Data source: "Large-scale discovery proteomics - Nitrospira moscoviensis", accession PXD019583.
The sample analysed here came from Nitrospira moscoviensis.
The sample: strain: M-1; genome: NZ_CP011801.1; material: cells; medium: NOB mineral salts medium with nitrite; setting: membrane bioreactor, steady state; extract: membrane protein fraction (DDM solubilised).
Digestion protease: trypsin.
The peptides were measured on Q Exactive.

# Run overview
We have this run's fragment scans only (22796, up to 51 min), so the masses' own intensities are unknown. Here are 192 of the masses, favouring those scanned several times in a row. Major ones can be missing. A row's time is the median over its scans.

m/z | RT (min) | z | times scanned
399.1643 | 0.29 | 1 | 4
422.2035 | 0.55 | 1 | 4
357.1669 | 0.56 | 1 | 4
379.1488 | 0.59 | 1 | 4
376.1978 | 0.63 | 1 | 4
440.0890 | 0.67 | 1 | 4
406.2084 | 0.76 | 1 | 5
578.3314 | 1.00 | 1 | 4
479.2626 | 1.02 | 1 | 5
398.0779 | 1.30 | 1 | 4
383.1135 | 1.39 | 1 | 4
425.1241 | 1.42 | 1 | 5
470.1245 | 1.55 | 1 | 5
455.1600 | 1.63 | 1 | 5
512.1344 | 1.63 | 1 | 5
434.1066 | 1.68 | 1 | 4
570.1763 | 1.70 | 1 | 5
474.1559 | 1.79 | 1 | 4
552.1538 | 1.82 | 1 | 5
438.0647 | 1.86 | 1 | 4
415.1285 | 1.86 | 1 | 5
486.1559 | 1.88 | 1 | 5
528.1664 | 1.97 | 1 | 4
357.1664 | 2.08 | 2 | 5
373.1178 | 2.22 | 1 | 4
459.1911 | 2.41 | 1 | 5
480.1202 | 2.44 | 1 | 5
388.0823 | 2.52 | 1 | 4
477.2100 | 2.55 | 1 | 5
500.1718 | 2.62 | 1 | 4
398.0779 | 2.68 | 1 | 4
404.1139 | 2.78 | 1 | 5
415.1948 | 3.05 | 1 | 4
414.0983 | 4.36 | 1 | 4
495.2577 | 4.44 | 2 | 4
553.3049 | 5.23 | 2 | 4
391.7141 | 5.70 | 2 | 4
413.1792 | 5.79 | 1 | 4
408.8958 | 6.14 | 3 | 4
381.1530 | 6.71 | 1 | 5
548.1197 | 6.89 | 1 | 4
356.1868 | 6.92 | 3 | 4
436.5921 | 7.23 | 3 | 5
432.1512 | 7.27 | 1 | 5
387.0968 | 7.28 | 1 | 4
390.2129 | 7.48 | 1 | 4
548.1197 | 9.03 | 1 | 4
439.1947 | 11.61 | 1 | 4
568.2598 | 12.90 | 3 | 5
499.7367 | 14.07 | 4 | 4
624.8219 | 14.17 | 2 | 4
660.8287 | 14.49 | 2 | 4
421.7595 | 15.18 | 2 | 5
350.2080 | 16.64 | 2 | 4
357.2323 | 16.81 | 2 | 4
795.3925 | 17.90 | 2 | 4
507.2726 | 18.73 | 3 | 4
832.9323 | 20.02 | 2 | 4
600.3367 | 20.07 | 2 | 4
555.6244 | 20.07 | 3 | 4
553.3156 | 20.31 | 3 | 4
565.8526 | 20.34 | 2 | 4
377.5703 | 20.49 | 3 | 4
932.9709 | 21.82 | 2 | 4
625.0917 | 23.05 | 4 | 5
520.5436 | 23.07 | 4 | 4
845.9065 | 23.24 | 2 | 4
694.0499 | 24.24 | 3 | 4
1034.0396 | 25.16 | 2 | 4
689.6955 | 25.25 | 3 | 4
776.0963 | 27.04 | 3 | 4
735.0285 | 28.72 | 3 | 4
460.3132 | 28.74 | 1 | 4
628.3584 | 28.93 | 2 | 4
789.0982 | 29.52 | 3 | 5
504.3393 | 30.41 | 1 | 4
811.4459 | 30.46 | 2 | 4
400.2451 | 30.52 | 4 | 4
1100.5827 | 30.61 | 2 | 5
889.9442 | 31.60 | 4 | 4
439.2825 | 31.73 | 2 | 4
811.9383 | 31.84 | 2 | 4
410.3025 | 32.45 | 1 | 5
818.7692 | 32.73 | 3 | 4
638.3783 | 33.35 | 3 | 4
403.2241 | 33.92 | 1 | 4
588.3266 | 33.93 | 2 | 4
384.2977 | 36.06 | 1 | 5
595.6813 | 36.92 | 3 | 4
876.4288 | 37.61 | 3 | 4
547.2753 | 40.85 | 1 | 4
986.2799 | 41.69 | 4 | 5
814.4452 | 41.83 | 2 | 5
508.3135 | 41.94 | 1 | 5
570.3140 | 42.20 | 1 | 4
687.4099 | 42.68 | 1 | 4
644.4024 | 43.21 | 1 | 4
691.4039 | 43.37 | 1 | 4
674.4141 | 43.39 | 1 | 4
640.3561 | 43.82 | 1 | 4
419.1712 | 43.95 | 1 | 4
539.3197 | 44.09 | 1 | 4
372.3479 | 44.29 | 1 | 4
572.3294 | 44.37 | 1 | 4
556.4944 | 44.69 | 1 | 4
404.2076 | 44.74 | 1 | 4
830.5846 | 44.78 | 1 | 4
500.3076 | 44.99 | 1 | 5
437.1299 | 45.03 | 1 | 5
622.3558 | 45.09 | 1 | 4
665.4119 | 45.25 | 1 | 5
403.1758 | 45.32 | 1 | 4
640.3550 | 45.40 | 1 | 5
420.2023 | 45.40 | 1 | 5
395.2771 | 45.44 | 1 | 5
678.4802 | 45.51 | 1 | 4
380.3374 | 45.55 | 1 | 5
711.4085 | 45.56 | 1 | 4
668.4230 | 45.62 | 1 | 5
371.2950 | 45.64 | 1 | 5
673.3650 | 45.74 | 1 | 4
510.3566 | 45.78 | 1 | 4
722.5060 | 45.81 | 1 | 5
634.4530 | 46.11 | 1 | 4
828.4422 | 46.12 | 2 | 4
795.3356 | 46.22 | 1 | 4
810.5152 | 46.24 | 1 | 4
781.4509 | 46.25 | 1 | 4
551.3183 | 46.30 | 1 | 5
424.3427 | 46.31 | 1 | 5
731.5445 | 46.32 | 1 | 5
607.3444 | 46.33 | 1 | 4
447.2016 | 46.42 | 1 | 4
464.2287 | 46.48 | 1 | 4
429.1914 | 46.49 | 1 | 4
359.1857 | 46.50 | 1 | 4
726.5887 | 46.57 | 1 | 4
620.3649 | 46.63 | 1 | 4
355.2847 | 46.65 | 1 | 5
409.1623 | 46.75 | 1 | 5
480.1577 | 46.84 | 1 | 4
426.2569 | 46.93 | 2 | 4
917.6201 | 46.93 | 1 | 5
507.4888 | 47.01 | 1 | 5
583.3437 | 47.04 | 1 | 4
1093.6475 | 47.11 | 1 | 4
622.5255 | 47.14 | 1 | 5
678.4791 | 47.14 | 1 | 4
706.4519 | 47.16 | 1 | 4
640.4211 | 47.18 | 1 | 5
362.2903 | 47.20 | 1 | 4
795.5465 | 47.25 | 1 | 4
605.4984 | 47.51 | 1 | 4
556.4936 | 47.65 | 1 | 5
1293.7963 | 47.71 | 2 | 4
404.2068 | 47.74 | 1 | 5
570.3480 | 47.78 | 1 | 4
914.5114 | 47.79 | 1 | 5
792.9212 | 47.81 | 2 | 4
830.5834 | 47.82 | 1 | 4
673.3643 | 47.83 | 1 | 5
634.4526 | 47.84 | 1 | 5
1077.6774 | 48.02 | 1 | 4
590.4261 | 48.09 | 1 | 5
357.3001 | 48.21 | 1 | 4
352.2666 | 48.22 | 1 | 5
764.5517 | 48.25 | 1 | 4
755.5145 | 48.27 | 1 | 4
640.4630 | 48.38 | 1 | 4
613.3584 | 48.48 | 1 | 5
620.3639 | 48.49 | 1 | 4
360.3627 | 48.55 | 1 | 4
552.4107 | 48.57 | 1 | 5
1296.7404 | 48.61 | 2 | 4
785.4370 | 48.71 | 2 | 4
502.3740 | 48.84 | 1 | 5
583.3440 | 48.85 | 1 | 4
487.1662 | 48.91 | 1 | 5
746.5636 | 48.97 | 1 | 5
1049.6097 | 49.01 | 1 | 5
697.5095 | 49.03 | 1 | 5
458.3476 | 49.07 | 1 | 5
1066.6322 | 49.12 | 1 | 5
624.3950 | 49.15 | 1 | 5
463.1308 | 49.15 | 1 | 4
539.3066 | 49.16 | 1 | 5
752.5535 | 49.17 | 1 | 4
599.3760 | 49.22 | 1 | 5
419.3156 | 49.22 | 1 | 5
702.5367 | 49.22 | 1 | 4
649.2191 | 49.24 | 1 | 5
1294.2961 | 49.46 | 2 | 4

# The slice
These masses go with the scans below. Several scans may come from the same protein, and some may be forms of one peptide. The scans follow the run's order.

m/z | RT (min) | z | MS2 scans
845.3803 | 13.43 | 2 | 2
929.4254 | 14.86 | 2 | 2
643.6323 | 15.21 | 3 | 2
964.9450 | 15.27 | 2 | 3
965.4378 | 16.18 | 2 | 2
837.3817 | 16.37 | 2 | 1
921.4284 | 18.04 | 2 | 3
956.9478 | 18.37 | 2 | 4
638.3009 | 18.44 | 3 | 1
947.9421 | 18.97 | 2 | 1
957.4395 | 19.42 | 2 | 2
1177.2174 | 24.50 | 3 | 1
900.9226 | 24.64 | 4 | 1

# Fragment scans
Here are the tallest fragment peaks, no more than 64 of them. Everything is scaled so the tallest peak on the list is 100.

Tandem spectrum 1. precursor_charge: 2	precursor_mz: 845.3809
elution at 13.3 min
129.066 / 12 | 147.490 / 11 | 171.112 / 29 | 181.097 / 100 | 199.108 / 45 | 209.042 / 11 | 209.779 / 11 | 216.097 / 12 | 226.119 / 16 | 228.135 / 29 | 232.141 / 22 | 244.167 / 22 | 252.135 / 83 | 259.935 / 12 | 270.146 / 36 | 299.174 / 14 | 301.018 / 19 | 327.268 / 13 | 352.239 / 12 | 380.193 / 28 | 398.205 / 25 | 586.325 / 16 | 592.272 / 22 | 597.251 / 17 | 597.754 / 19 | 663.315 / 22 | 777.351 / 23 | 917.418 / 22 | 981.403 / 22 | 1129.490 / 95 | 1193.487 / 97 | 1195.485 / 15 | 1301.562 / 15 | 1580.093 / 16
Annotated peaks: 232.14: y2, 592.27: y6, 663.32: y7, 777.35: y8, 981.40: y10, 1193.49: y12, 597.25: y12^2, 129.07: b2, 228.14: b3, 1129.49: y12-64, 216.10: internal-ASG, 252.14: internal-PTA-18, 270.15: internal-PTA, 597.75: y12^2 iso1
Shortlist:
1. GAVPTAPDGM(ox)NASGSEGR (90%)

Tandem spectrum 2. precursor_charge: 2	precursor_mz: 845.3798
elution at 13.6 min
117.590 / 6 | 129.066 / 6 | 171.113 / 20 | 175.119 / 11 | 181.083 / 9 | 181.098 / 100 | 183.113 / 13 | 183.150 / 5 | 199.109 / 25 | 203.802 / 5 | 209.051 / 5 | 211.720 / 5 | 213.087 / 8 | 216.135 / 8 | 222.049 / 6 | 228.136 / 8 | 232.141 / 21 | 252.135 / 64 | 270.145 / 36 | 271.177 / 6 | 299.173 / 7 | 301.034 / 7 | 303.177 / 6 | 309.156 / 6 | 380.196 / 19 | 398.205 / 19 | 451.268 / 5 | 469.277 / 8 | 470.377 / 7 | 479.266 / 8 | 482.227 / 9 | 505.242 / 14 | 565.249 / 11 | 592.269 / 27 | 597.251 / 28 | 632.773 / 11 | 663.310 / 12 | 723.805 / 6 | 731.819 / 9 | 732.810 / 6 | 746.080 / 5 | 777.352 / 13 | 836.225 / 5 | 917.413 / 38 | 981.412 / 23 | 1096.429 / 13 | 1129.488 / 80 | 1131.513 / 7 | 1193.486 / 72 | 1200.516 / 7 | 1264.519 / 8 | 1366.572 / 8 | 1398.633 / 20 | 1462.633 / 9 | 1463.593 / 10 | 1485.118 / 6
The same precursor as scan 1 and at about the same time. Shared peaks include that scan's b3, y2, y6, y7, y8, y10, y12 and y12^2.
Annotated peaks: 175.12: y1, 232.14: y2, 505.24: y5, 592.27: y6, 663.31: y7, 777.35: y8, 981.41: y10, 1096.43: y11, 1193.49: y12, 597.25: y12^2, 1264.52: y13, 632.77: y13^2, 1462.63: y15, 731.82: y15^2, 129.07: b2, 228.14: b3, 917.41: y10-64, 1129.49: y12-64, 565.25: y12-64^2, 1398.63: y15-64, 479.27: b6-18, 252.14: internal-PTA-18, 270.15: internal-PTA, 482.23: internal-PTAPD
Shortlist:
1. GAVPTAPDGM(ox)NASGSEGR (99%)

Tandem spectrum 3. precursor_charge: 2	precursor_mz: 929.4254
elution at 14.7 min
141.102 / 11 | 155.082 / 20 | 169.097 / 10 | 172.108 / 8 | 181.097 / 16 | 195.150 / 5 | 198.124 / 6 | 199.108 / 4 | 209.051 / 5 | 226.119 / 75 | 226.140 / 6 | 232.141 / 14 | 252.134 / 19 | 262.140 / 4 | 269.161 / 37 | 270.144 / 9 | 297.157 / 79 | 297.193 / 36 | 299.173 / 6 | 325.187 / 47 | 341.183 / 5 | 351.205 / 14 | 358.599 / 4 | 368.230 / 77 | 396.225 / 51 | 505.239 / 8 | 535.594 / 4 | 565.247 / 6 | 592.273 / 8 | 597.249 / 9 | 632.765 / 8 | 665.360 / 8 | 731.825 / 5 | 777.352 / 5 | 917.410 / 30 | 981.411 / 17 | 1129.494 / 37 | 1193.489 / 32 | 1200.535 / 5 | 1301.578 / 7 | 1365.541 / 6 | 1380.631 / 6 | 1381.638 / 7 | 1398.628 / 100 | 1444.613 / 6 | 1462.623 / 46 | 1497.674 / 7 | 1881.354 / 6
Compared with scan 1, the neutral mass is about 168.09 Da heavier. Shared peaks include scan 1's y2, y6, y8, y10, y12 and y12^2. Moved by the same mass: that scan's b2 to 297.16 (b4 here), b3 to 396.23 (b5 here).
Annotated peaks: 232.14: y2, 505.24: y5, 592.27: y6, 777.35: y8, 981.41: y10, 1193.49: y12, 597.25: y12^2, 632.77: y13^2, 1462.62: y15, 731.83: y15^2, 169.10: b2, 226.12: b3, 297.16: b4, 396.23: b5, 665.36: b8, 1497.67: b17, 917.41: y10-64, 1129.49: y12-64, 565.25: y12-64^2, 1200.54: y13-64, 1301.58: y14-64, 1398.63: y15-64, 1444.61: y15-18, 141.10: a2, 198.12: a3, 269.16: a4, 368.23: a5, 155.08: internal-PG, 181.10: internal-PT-18, 199.11: internal-PT, 252.13: internal-PTA-18, 270.14: internal-PTA, 325.19: internal-PGAV
Shortlist:
1. APGAVPTAPDGM(ox)NASGSEGR (99%)

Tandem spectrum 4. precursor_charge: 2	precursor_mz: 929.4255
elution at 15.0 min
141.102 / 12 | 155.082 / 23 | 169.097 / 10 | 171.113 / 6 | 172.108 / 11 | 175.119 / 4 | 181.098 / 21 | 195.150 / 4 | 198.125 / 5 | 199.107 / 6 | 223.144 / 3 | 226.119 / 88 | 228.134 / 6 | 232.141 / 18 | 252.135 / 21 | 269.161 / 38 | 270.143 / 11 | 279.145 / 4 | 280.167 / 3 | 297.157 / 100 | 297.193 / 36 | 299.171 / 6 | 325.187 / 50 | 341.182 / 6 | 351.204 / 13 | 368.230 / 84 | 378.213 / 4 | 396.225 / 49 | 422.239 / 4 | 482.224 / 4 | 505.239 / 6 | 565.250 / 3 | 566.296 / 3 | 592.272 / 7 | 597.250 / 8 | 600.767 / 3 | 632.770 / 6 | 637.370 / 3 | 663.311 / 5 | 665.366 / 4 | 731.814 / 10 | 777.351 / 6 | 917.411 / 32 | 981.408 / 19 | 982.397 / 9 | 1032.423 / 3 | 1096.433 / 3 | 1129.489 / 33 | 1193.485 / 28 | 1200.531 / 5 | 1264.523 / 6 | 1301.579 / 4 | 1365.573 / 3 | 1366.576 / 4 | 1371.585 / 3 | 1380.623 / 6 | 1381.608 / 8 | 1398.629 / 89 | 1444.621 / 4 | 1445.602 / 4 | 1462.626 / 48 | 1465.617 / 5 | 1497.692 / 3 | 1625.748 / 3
Same precursor as scan 3 and at about the same time. The peaks in common include that scan's y6, y8, y10, y12, y12^2, y13^2, y15 and y15^2.
Annotated peaks: 175.12: y1, 232.14: y2, 505.24: y5, 592.27: y6, 663.31: y7, 777.35: y8, 981.41: y10, 1096.43: y11, 1193.49: y12, 597.25: y12^2, 1264.52: y13, 632.77: y13^2, 1365.57: y14, 1462.63: y15, 731.81: y15^2, 169.10: b2, 226.12: b3, 297.16: b4, 396.23: b5, 665.37: b8, 917.41: y10-64, 1129.49: y12-64, 565.25: y12-64^2, 1200.53: y13-64, 600.77: y13-64^2, 1301.58: y14-64, 1398.63: y15-64, 1444.62: y15-18, 1445.60: y15-17, 1497.69: y16-64, 1625.75: y18-64, 279.15: b4-18, 378.21: b5-18, 141.10: a2, 198.13: a3, 269.16: a4, 368.23: a5, 637.37: a8, 155.08: internal-PG, 171.11: internal-AV, 181.10: internal-PT-18, 199.11: internal-PT, 228.13: internal-GAV, 252.14: internal-PTA-18, 270.14: internal-PTA, 325.19: internal-PGAV, 422.24: internal-PGAVP, 482.22: internal-PTAPD, 1366.58: y14 iso1
Shortlist:
1. APGAVPTAPDGM(ox)NASGSEGR (99%)

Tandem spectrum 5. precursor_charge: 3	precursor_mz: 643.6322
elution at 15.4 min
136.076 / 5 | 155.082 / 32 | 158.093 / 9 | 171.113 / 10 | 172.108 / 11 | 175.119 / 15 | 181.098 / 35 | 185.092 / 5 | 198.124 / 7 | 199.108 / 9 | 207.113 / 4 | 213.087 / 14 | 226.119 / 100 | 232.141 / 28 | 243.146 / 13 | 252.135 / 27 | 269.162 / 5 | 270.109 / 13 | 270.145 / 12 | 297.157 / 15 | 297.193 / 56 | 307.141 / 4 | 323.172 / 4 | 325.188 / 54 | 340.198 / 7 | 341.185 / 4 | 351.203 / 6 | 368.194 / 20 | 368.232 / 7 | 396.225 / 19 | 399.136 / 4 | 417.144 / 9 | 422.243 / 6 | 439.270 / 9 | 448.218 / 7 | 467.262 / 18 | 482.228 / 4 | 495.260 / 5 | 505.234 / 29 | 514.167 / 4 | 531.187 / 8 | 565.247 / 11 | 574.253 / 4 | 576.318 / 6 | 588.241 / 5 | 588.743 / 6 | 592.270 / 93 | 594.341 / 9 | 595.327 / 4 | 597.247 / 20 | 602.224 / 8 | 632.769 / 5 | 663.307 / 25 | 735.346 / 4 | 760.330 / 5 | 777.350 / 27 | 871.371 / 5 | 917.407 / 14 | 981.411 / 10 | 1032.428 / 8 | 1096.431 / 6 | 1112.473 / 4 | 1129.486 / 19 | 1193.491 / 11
Compared with scan 4, this peptide measures about 71.04 Da heavier. The peaks in common include scan 4's y6, y7, y8, y10, y11, y12, y12^2 and y13^2. Shifted by that mass: scan 4's b3 to 297.16 (b4 here), b4 to 368.19 (b5 here), b5 to 467.26 (b6 here).
Annotated peaks: 175.12: y1, 232.14: y2, 181.10: y3^2, 448.22: y4, 505.23: y5, 592.27: y6, 663.31: y7, 777.35: y8, 981.41: y10, 1096.43: y11, 1193.49: y12, 597.25: y12^2, 632.77: y13^2, 297.16: b4, 368.19: b5, 467.26: b6, 158.09: y1-17, 574.25: y6-18, 760.33: y8-17, 917.41: y10-64, 1129.49: y12-64, 565.25: y12-64^2, 588.24: y12-18^2, 269.16: a4, 340.20: a5, 439.27: a6, 155.08: internal-PG, 171.11: internal-AV, 185.09: internal-PD-28, 199.11: internal-PT, 213.09: internal-PD, 226.12: internal-APG, 252.14: internal-PTA-18, 270.11: internal-PDG, 270.15: internal-PTA, 325.19: internal-PGAV, 417.14: internal-PDGM(ox), 422.24: internal-PGAVP, 482.23: internal-PTAPD, 531.19: internal-PDGM(ox)N, 602.22: internal-PDGM(ox)NA, 588.74: y12-18^2 iso1
Shortlist:
1. AAPGAVPTAPDGM(ox)NASGSEGR (99%)

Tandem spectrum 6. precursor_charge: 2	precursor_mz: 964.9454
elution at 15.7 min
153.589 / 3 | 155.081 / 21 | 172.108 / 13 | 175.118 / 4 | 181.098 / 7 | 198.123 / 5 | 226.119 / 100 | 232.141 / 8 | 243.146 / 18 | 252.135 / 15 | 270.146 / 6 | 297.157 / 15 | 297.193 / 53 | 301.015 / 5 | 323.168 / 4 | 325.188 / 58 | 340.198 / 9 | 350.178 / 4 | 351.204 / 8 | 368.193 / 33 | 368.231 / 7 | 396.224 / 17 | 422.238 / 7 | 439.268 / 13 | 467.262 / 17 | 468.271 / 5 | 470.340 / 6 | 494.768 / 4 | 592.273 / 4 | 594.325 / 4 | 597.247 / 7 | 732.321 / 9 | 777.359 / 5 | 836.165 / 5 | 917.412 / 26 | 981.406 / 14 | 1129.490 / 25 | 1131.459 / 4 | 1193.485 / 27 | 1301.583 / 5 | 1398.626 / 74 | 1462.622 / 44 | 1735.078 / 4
The same neutral mass as scan 5, at another charge and at about the same time. Recurring here: that scan's b5, b6, y1, y2, y6, y10, y12 and y12^2.
Annotated peaks: 175.12: y1, 232.14: y2, 592.27: y6, 981.41: y10, 1193.49: y12, 597.25: y12^2, 1462.62: y15, 297.16: b4, 368.19: b5, 467.26: b6, 917.41: y10-64, 1129.49: y12-64, 1398.63: y15-64, 340.20: a5, 439.27: a6, 226.12: internal-APG, 252.14: internal-PTA-18, 270.15: internal-PTA, 325.19: internal-PGAV, 422.24: internal-PGAVP
Shortlist:
1. AAPGAVPTAPDGM(ox)NASGSEGR (90%)

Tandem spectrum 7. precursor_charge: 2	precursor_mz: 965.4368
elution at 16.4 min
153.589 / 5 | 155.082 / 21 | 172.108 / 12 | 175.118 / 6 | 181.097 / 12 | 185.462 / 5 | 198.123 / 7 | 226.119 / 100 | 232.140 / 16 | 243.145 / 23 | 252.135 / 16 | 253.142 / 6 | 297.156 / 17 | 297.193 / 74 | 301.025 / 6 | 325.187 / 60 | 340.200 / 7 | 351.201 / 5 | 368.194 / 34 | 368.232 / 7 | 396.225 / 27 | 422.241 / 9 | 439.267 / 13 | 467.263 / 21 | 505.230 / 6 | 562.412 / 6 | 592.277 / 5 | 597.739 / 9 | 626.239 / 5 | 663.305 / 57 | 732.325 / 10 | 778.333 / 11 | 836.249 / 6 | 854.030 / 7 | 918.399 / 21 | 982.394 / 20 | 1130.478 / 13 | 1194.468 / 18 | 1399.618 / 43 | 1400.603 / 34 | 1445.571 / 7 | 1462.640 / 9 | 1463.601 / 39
Against scan 6, the neutral mass is about 0.98 Da heavier. Recurring here: that scan's b4, b5, b6, y1, y2 and y6. Moved by the same mass, divided by the ion's charge: scan 6's y10 to 982.39, y12 to 1194.47, y12^2 to 597.74, y15 to 1463.60.
Annotated peaks: 175.12: y1, 232.14: y2, 505.23: y5, 592.28: y6, 663.31: y7, 778.33: y8, 982.39: y10, 1194.47: y12, 597.74: y12^2, 1463.60: y15, 297.16: b4, 368.19: b5, 467.26: b6, 1130.48: y12-64, 1399.62: y15-64, 340.20: a5, 439.27: a6, 226.12: internal-APG, 325.19: internal-PGAV, 422.24: internal-PGAVP
Shortlist:
1. AAPGAVPTAPDGM(ox)N(deam)ASGSEGR (99%)

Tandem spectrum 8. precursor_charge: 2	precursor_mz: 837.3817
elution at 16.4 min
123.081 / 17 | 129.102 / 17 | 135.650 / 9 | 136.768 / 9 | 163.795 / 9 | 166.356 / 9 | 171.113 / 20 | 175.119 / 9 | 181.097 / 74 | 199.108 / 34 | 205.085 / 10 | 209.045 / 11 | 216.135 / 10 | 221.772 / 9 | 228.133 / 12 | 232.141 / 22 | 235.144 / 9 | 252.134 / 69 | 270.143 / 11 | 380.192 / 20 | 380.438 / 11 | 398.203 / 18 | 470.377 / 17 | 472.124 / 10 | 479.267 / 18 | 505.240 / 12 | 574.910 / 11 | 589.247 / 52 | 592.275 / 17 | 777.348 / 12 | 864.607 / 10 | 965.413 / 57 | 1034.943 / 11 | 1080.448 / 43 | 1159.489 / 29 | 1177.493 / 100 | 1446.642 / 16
Compared with scan 2, this peptide measures about 16.00 Da lighter. The peaks in common include that scan's b3, y1, y2, y5, y6 and y8. Moved by the same mass, divided by the ion's charge: that scan's y10 to 965.41, y11 to 1080.45, y12 to 1177.49, y12^2 to 589.25, y15 to 1446.64.
Annotated peaks: 175.12: y1, 232.14: y2, 505.24: y5, 592.28: y6, 777.35: y8, 965.41: y10, 1080.45: y11, 1177.49: y12, 589.25: y12^2, 1446.64: y15, 228.13: b3, 1159.49: y12-18, 479.27: b6-18, 171.11: internal-AV, 181.10: internal-PT-18, 199.11: internal-PT, 252.13: internal-PTA-18, 270.14: internal-PTA
Shortlist:
1. GAVPTAPDGMNASGSEGR (99%)

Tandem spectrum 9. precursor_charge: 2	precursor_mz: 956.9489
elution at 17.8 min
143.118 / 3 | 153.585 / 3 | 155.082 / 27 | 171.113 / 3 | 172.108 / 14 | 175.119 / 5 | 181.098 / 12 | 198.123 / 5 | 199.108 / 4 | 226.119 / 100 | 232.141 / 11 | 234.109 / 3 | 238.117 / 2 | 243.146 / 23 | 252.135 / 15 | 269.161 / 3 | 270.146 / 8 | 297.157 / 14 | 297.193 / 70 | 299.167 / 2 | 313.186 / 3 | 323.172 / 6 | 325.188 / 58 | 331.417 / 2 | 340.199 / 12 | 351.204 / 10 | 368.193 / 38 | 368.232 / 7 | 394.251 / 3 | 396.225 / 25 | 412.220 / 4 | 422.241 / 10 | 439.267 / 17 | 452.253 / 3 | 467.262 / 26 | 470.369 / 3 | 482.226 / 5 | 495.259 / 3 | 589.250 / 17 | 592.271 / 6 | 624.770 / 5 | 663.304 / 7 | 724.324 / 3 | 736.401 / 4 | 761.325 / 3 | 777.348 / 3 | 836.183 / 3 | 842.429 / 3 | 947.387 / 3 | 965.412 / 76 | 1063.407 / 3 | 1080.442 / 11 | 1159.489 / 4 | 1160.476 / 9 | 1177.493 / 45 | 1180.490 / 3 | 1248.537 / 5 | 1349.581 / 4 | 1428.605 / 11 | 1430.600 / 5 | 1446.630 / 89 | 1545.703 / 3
Against scan 5, the neutral mass is about 15.99 Da lighter. Recurring here: scan 5's b4, b5, b6, y1, y2, y6, y7 and y8. Moved by the same mass, divided by the ion's charge: scan 5's y10 to 965.41, y11 to 1080.44, y12 to 1177.49, y12^2 to 589.25, y13^2 to 624.77.
Annotated peaks: 175.12: y1, 232.14: y2, 592.27: y6, 663.30: y7, 777.35: y8, 965.41: y10, 1080.44: y11, 1177.49: y12, 589.25: y12^2, 1248.54: y13, 624.77: y13^2, 1349.58: y14, 1446.63: y15, 1545.70: y16, 297.16: b4, 368.19: b5, 467.26: b6, 736.40: b9, 1063.41: y11-17, 1159.49: y12-18, 1160.48: y12-17, 269.16: a4, 340.20: a5, 439.27: a6, 143.12: internal-AV-28, 155.08: internal-PG, 171.11: internal-AV, 181.10: internal-PT-18, 199.11: internal-PT, 226.12: internal-APG, 252.14: internal-PTA-18, 270.15: internal-PTA, 325.19: internal-PGAV, 422.24: internal-PGAVP, 482.23: internal-PTAPD
Shortlist:
1. AAPGAVPTAPDGMNASGSEGR (99%)

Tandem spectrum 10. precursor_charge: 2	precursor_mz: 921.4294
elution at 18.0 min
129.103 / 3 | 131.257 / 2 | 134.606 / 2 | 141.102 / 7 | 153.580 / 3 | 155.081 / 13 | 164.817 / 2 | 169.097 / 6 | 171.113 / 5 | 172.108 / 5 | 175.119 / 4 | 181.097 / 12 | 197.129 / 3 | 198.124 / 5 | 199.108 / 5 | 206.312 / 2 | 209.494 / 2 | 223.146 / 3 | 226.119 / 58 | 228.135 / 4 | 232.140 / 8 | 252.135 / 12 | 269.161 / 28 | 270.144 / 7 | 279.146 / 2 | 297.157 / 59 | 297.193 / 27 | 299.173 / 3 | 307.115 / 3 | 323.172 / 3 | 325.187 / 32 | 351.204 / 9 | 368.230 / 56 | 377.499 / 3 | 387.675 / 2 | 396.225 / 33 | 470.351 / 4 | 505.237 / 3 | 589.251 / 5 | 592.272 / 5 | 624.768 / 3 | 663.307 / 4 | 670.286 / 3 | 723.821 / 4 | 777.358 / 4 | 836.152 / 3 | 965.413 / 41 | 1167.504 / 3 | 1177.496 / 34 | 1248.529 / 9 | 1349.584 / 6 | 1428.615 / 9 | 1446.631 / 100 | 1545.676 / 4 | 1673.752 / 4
Compared with scan 3, this peptide measures about 15.99 Da lighter. Shared peaks include scan 3's b2, b3, b4, b5, y2, y5, y6 and y8. Shifted by that mass, divided by the ion's charge: scan 3's y10 to 965.41, y12 to 1177.50, y12^2 to 589.25, y13^2 to 624.77, y15 to 1446.63.
Annotated peaks: 175.12: y1, 232.14: y2, 505.24: y5, 592.27: y6, 663.31: y7, 777.36: y8, 965.41: y10, 1177.50: y12, 589.25: y12^2, 1248.53: y13, 624.77: y13^2, 1349.58: y14, 1446.63: y15, 723.82: y15^2, 1673.75: y18, 169.10: b2, 226.12: b3, 297.16: b4, 396.23: b5, 1428.62: y15-18, 279.15: b4-18, 141.10: a2, 198.12: a3, 269.16: a4, 368.23: a5, 155.08: internal-PG, 171.11: internal-AV, 181.10: internal-PT-18, 197.13: internal-VP, 199.11: internal-PT, 228.14: internal-GAV, 252.14: internal-PTA-18, 270.14: internal-PTA, 325.19: internal-PGAV
Shortlist:
1. APGAVPTAPDGMNASGSEGR (99%)

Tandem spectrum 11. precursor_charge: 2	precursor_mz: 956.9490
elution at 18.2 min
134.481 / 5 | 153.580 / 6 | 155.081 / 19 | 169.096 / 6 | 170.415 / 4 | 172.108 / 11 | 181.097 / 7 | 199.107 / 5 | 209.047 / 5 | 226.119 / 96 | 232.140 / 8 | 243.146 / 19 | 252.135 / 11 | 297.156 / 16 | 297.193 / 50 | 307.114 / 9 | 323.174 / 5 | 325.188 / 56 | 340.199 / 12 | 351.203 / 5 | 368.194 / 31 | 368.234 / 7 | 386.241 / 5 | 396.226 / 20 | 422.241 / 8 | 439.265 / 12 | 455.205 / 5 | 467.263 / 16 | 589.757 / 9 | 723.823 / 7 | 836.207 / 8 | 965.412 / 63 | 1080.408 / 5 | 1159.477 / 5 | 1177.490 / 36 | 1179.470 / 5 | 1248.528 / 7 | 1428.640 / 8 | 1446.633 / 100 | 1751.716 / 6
Same precursor as scan 9 and at about the same time. Shared peaks include scan 9's b4, b5, b6, y2, y10, y12, y13 and y15.
Annotated peaks: 232.14: y2, 965.41: y10, 1177.49: y12, 1248.53: y13, 1446.63: y15, 723.82: y15^2, 297.16: b4, 368.19: b5, 467.26: b6, 1159.48: y12-18, 340.20: a5, 439.27: a6, 155.08: internal-PG, 169.10: internal-AP, 181.10: internal-PT-18, 199.11: internal-PT, 226.12: internal-APG, 325.19: internal-PGAV, 422.24: internal-PGAVP
Shortlist:
1. AAPGAVPTAPDGMNASGSEGR (90%)

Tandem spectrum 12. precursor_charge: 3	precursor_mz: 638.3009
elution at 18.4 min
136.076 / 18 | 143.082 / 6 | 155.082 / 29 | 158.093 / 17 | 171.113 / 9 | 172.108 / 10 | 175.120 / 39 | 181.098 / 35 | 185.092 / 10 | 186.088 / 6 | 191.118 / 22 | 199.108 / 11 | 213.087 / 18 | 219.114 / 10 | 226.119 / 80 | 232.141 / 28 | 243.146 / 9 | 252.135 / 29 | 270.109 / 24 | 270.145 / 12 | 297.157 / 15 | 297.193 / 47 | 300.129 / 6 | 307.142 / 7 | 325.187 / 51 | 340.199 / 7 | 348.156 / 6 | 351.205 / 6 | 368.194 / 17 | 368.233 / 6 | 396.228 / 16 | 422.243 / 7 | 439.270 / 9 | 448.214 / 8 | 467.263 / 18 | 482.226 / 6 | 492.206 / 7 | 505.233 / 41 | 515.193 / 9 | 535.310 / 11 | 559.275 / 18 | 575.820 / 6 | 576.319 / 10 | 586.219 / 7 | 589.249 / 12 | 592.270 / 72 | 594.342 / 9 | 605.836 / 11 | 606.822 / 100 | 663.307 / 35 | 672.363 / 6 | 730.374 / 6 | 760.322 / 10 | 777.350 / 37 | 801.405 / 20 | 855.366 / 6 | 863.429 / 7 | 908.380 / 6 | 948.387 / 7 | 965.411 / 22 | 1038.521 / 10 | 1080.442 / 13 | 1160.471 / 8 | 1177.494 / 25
The same neutral mass as scan 9, at another charge. The peaks in common include that scan's y2, y6, y7, y8, y10, y11, y12 and y12^2.
Annotated peaks: 175.12: y1, 232.14: y2, 181.10: y3^2, 448.21: y4, 505.23: y5, 592.27: y6, 663.31: y7, 777.35: y8, 965.41: y10, 1080.44: y11, 1177.49: y12, 589.25: y12^2, 143.08: b2, 297.16: b4, 368.19: b5, 467.26: b6, 158.09: y1-17, 760.32: y8-17, 948.39: y10-17, 1160.47: y12-17, 340.20: a5, 439.27: a6, 226.12: internal-APG, 252.14: internal-PTA-18, 270.11: internal-PDG, 270.15: internal-PTA, 325.19: internal-PGAV, 422.24: internal-PGAVP, 482.23: internal-PTAPD, 515.19: internal-PDGMN
Shortlist:
1. AAPGAVPTAPDGMNASGSEGR (99%)

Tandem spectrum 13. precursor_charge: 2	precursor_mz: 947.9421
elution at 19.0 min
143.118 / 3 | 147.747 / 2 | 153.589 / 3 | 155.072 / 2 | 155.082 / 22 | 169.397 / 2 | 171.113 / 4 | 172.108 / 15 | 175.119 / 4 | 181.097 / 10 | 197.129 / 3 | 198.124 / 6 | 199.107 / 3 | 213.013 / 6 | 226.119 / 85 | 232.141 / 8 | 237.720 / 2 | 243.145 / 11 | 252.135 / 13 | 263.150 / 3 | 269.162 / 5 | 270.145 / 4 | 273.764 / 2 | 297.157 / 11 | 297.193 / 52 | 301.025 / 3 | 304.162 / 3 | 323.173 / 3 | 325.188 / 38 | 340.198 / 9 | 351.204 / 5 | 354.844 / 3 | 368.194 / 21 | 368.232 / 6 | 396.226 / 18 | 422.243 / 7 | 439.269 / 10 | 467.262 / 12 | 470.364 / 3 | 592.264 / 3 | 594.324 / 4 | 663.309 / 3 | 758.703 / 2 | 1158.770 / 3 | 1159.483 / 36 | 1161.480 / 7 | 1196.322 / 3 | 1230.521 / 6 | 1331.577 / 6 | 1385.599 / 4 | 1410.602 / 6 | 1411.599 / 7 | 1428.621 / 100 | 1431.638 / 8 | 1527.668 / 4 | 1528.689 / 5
Against scan 12, the neutral mass is about 18.01 Da lighter. Shared peaks include scan 12's b4, b5, b6, y1, y2, y6 and y7. Moved by the same mass: scan 12's y12 to 1159.48.
Annotated peaks: 175.12: y1, 232.14: y2, 592.26: y6, 663.31: y7, 1159.48: y12, 1230.52: y13, 1331.58: y14, 1428.62: y15, 297.16: b4, 368.19: b5, 467.26: b6, 1410.60: y15-18, 1411.60: y15-17, 269.16: a4, 340.20: a5, 439.27: a6, 226.12: internal-APG, 252.14: internal-PTA-18, 270.15: internal-PTA, 325.19: internal-PGAV, 422.24: internal-PGAVP
Shortlist:
1. AAPGAVPTAPD(-h2o)GMNASGSEGR (75%)

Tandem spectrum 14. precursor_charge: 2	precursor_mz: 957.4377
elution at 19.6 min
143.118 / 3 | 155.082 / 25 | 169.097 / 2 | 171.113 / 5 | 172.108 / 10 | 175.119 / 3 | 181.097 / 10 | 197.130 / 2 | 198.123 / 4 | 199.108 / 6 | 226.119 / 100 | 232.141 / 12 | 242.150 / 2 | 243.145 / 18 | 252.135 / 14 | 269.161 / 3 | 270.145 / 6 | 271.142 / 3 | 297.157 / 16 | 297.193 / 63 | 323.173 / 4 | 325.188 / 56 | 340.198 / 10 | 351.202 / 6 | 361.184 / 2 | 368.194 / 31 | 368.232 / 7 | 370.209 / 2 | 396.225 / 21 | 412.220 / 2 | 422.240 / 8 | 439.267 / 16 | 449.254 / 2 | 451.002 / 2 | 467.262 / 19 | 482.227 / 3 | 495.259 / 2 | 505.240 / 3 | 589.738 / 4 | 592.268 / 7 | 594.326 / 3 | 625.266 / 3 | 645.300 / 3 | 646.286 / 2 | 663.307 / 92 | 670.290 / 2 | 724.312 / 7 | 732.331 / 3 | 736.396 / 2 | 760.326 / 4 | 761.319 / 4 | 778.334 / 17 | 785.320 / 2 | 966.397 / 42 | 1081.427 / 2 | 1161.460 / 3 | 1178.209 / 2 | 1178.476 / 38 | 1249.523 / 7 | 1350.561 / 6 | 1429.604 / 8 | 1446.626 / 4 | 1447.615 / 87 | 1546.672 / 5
Relative to scan 11, this peptide measures about 0.98 Da heavier. Recurring here: that scan's b4, b5, b6 and y2. Moved by the same mass, divided by the ion's charge: scan 11's y10 to 966.40, y12 to 1178.48, y13 to 1249.52, y15 to 1447.62, y15^2 to 724.31.
Annotated peaks: 175.12: y1, 232.14: y2, 361.18: y3, 505.24: y5, 592.27: y6, 663.31: y7, 778.33: y8, 966.40: y10, 1081.43: y11, 1178.48: y12, 589.74: y12^2, 1249.52: y13, 625.27: y13^2, 1350.56: y14, 1447.62: y15, 724.31: y15^2, 1546.67: y16, 297.16: b4, 368.19: b5, 467.26: b6, 736.40: b9, 645.30: y7-18, 646.29: y7-17, 760.33: y8-18, 1161.46: y12-17, 1429.60: y15-18, 449.25: b6-18, 269.16: a4, 340.20: a5, 439.27: a6, 143.12: internal-AV-28, 155.08: internal-PG, 169.10: internal-AP, 171.11: internal-AV, 181.10: internal-PT-18, 197.13: internal-VP, 199.11: internal-PT, 226.12: internal-APG, 252.14: internal-PTA-18, 270.15: internal-PTA, 325.19: internal-PGAV, 422.24: internal-PGAVP, 482.23: internal-PTAPD
Shortlist:
1. AAPGAVPTAPDGMN(deam)ASGSEGR (99%)

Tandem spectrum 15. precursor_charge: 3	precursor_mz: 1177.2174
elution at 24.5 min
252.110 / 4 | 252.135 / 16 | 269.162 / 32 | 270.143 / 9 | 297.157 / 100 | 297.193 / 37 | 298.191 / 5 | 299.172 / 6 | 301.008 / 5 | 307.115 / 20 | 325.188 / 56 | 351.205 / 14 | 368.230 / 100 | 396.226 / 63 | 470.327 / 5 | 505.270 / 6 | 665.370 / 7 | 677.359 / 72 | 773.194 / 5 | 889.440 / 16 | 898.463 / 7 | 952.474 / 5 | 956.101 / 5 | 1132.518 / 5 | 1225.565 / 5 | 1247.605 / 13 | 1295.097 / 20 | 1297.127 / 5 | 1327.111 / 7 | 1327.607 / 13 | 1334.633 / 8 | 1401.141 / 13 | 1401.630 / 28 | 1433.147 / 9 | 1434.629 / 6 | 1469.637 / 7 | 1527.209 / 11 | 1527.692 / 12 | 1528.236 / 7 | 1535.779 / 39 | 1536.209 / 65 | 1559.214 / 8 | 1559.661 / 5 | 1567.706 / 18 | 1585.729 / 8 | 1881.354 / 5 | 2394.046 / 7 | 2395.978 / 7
Compared with scan 4, this peptide measures about 1671.79 Da heavier. Recurring here: scan 4's b4, b5 and b8. Shifted by that mass, divided by the ion's charge: scan 4's y12^2 to 1433.15 (y28^2 here), y15^2 to 1567.71 (y31^2 here).
Annotated peaks: 677.36: y6, 889.44: y8, 1247.61: y11, 1334.63: y12, 952.47: y18^2, 1132.52: y22^2, 1327.11: y26^2, 1433.15: y28^2, 1567.71: y31^2, 297.16: b4, 396.23: b5, 665.37: b8, 1295.10: y26-64^2, 1401.14: y28-64^2, 1559.21: y31-17^2, 269.16: a4, 368.23: a5, 252.14: internal-PTA-18, 270.14: internal-PTA, 325.19: internal-PGAV, 1327.61: y26^2 iso1
Shortlist:
1. APGAVPTAPDGM(ox)NASGSEGREAGVSPNFPDTSLSNR (90%)

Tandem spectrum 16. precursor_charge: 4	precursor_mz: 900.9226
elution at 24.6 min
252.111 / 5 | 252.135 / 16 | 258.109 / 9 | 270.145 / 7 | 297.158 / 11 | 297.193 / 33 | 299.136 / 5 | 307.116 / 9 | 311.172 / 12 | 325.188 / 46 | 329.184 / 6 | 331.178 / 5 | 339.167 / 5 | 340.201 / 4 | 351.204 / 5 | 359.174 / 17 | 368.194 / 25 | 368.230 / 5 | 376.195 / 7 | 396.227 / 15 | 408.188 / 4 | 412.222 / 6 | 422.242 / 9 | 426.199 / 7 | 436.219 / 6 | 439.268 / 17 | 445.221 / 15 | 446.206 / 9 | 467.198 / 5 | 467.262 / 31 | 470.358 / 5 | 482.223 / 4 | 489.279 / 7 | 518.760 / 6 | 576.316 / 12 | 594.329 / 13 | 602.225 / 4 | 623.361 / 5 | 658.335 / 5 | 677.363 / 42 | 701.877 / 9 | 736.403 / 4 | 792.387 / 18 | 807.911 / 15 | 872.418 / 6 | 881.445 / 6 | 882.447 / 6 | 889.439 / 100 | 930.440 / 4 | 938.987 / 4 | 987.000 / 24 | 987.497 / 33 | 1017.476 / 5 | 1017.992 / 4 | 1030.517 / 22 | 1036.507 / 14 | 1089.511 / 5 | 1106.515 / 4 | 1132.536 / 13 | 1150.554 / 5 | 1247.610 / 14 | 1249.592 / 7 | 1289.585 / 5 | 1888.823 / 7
Against scan 15, the neutral mass is about 71.03 Da heavier. Shared peaks include that scan's y6, y8, y11 and y22^2. Moved by the same mass: scan 15's b4 to 368.19 (b5 here), b5 to 467.26 (b6 here), b8 to 736.40 (b9 here).
Annotated peaks: 376.20: y3, 489.28: y4, 576.32: y5, 677.36: y6, 792.39: y7, 889.44: y8, 445.22: y8^2, 1036.51: y9, 518.76: y9^2, 1150.55: y10, 1247.61: y11, 1132.54: y22^2, 297.16: b4, 368.19: b5, 467.26: b6, 736.40: b9, 359.17: y3-17, 872.42: y8-17, 436.22: y8-18^2, 1289.59: y25-18^2, 987.50: b12-18, 340.20: a5, 439.27: a6, 252.14: internal-PTA-18, 258.11: internal-EAG, 270.15: internal-PTA, 299.14: internal-SPN, 325.19: internal-PGAV, 422.24: internal-PGAVP, 446.21: internal-SPNF, 482.22: internal-PTAPD, 602.23: internal-PDGM(ox)NA
Shortlist:
1. AAPGAVPTAPDGM(ox)NASGSEGREAGVSPNFPDTSLSNR (90%)

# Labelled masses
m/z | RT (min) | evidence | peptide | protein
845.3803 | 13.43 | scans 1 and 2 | GAVPTAPDGM(ox)NASGSEGR | pal
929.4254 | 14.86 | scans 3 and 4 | APGAVPTAPDGM(ox)NASGSEGR | pal
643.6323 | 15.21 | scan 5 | AAPGAVPTAPDGM(ox)NASGSEGR | pal
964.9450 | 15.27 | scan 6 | AAPGAVPTAPDGM(ox)NASGSEGR | pal
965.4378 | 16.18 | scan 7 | AAPGAVPTAPDGM(ox)N(deam)ASGSEGR | pal
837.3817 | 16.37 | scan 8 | GAVPTAPDGMNASGSEGR | pal
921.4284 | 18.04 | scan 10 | APGAVPTAPDGMNASGSEGR | pal
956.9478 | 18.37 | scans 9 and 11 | AAPGAVPTAPDGMNASGSEGR | pal
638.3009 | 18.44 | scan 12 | AAPGAVPTAPDGMNASGSEGR | pal
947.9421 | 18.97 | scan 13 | AAPGAVPTAPD(-h2o)GMNASGSEGR (uncertain) | pal, if the peptide is right
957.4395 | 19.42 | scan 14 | AAPGAVPTAPDGMN(deam)ASGSEGR | pal
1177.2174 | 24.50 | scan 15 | APGAVPTAPDGM(ox)NASGSEGREAGVSPNFPDTSLSNR | pal
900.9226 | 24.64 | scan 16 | AAPGAVPTAPDGM(ox)NASGSEGREAGVSPNFPDTSLSNR | pal

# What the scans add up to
- Scans 1, 2, 3, 4, 5, 6, 7, 8, 9, 10, 11, 12, 14, 15 and 16: 5 peptides of Peptidoglycan-associated protein (pal, A0A0K2GHI3). These scans cover residues 46-82 of its 246 residues. Scan 13 may belong here too.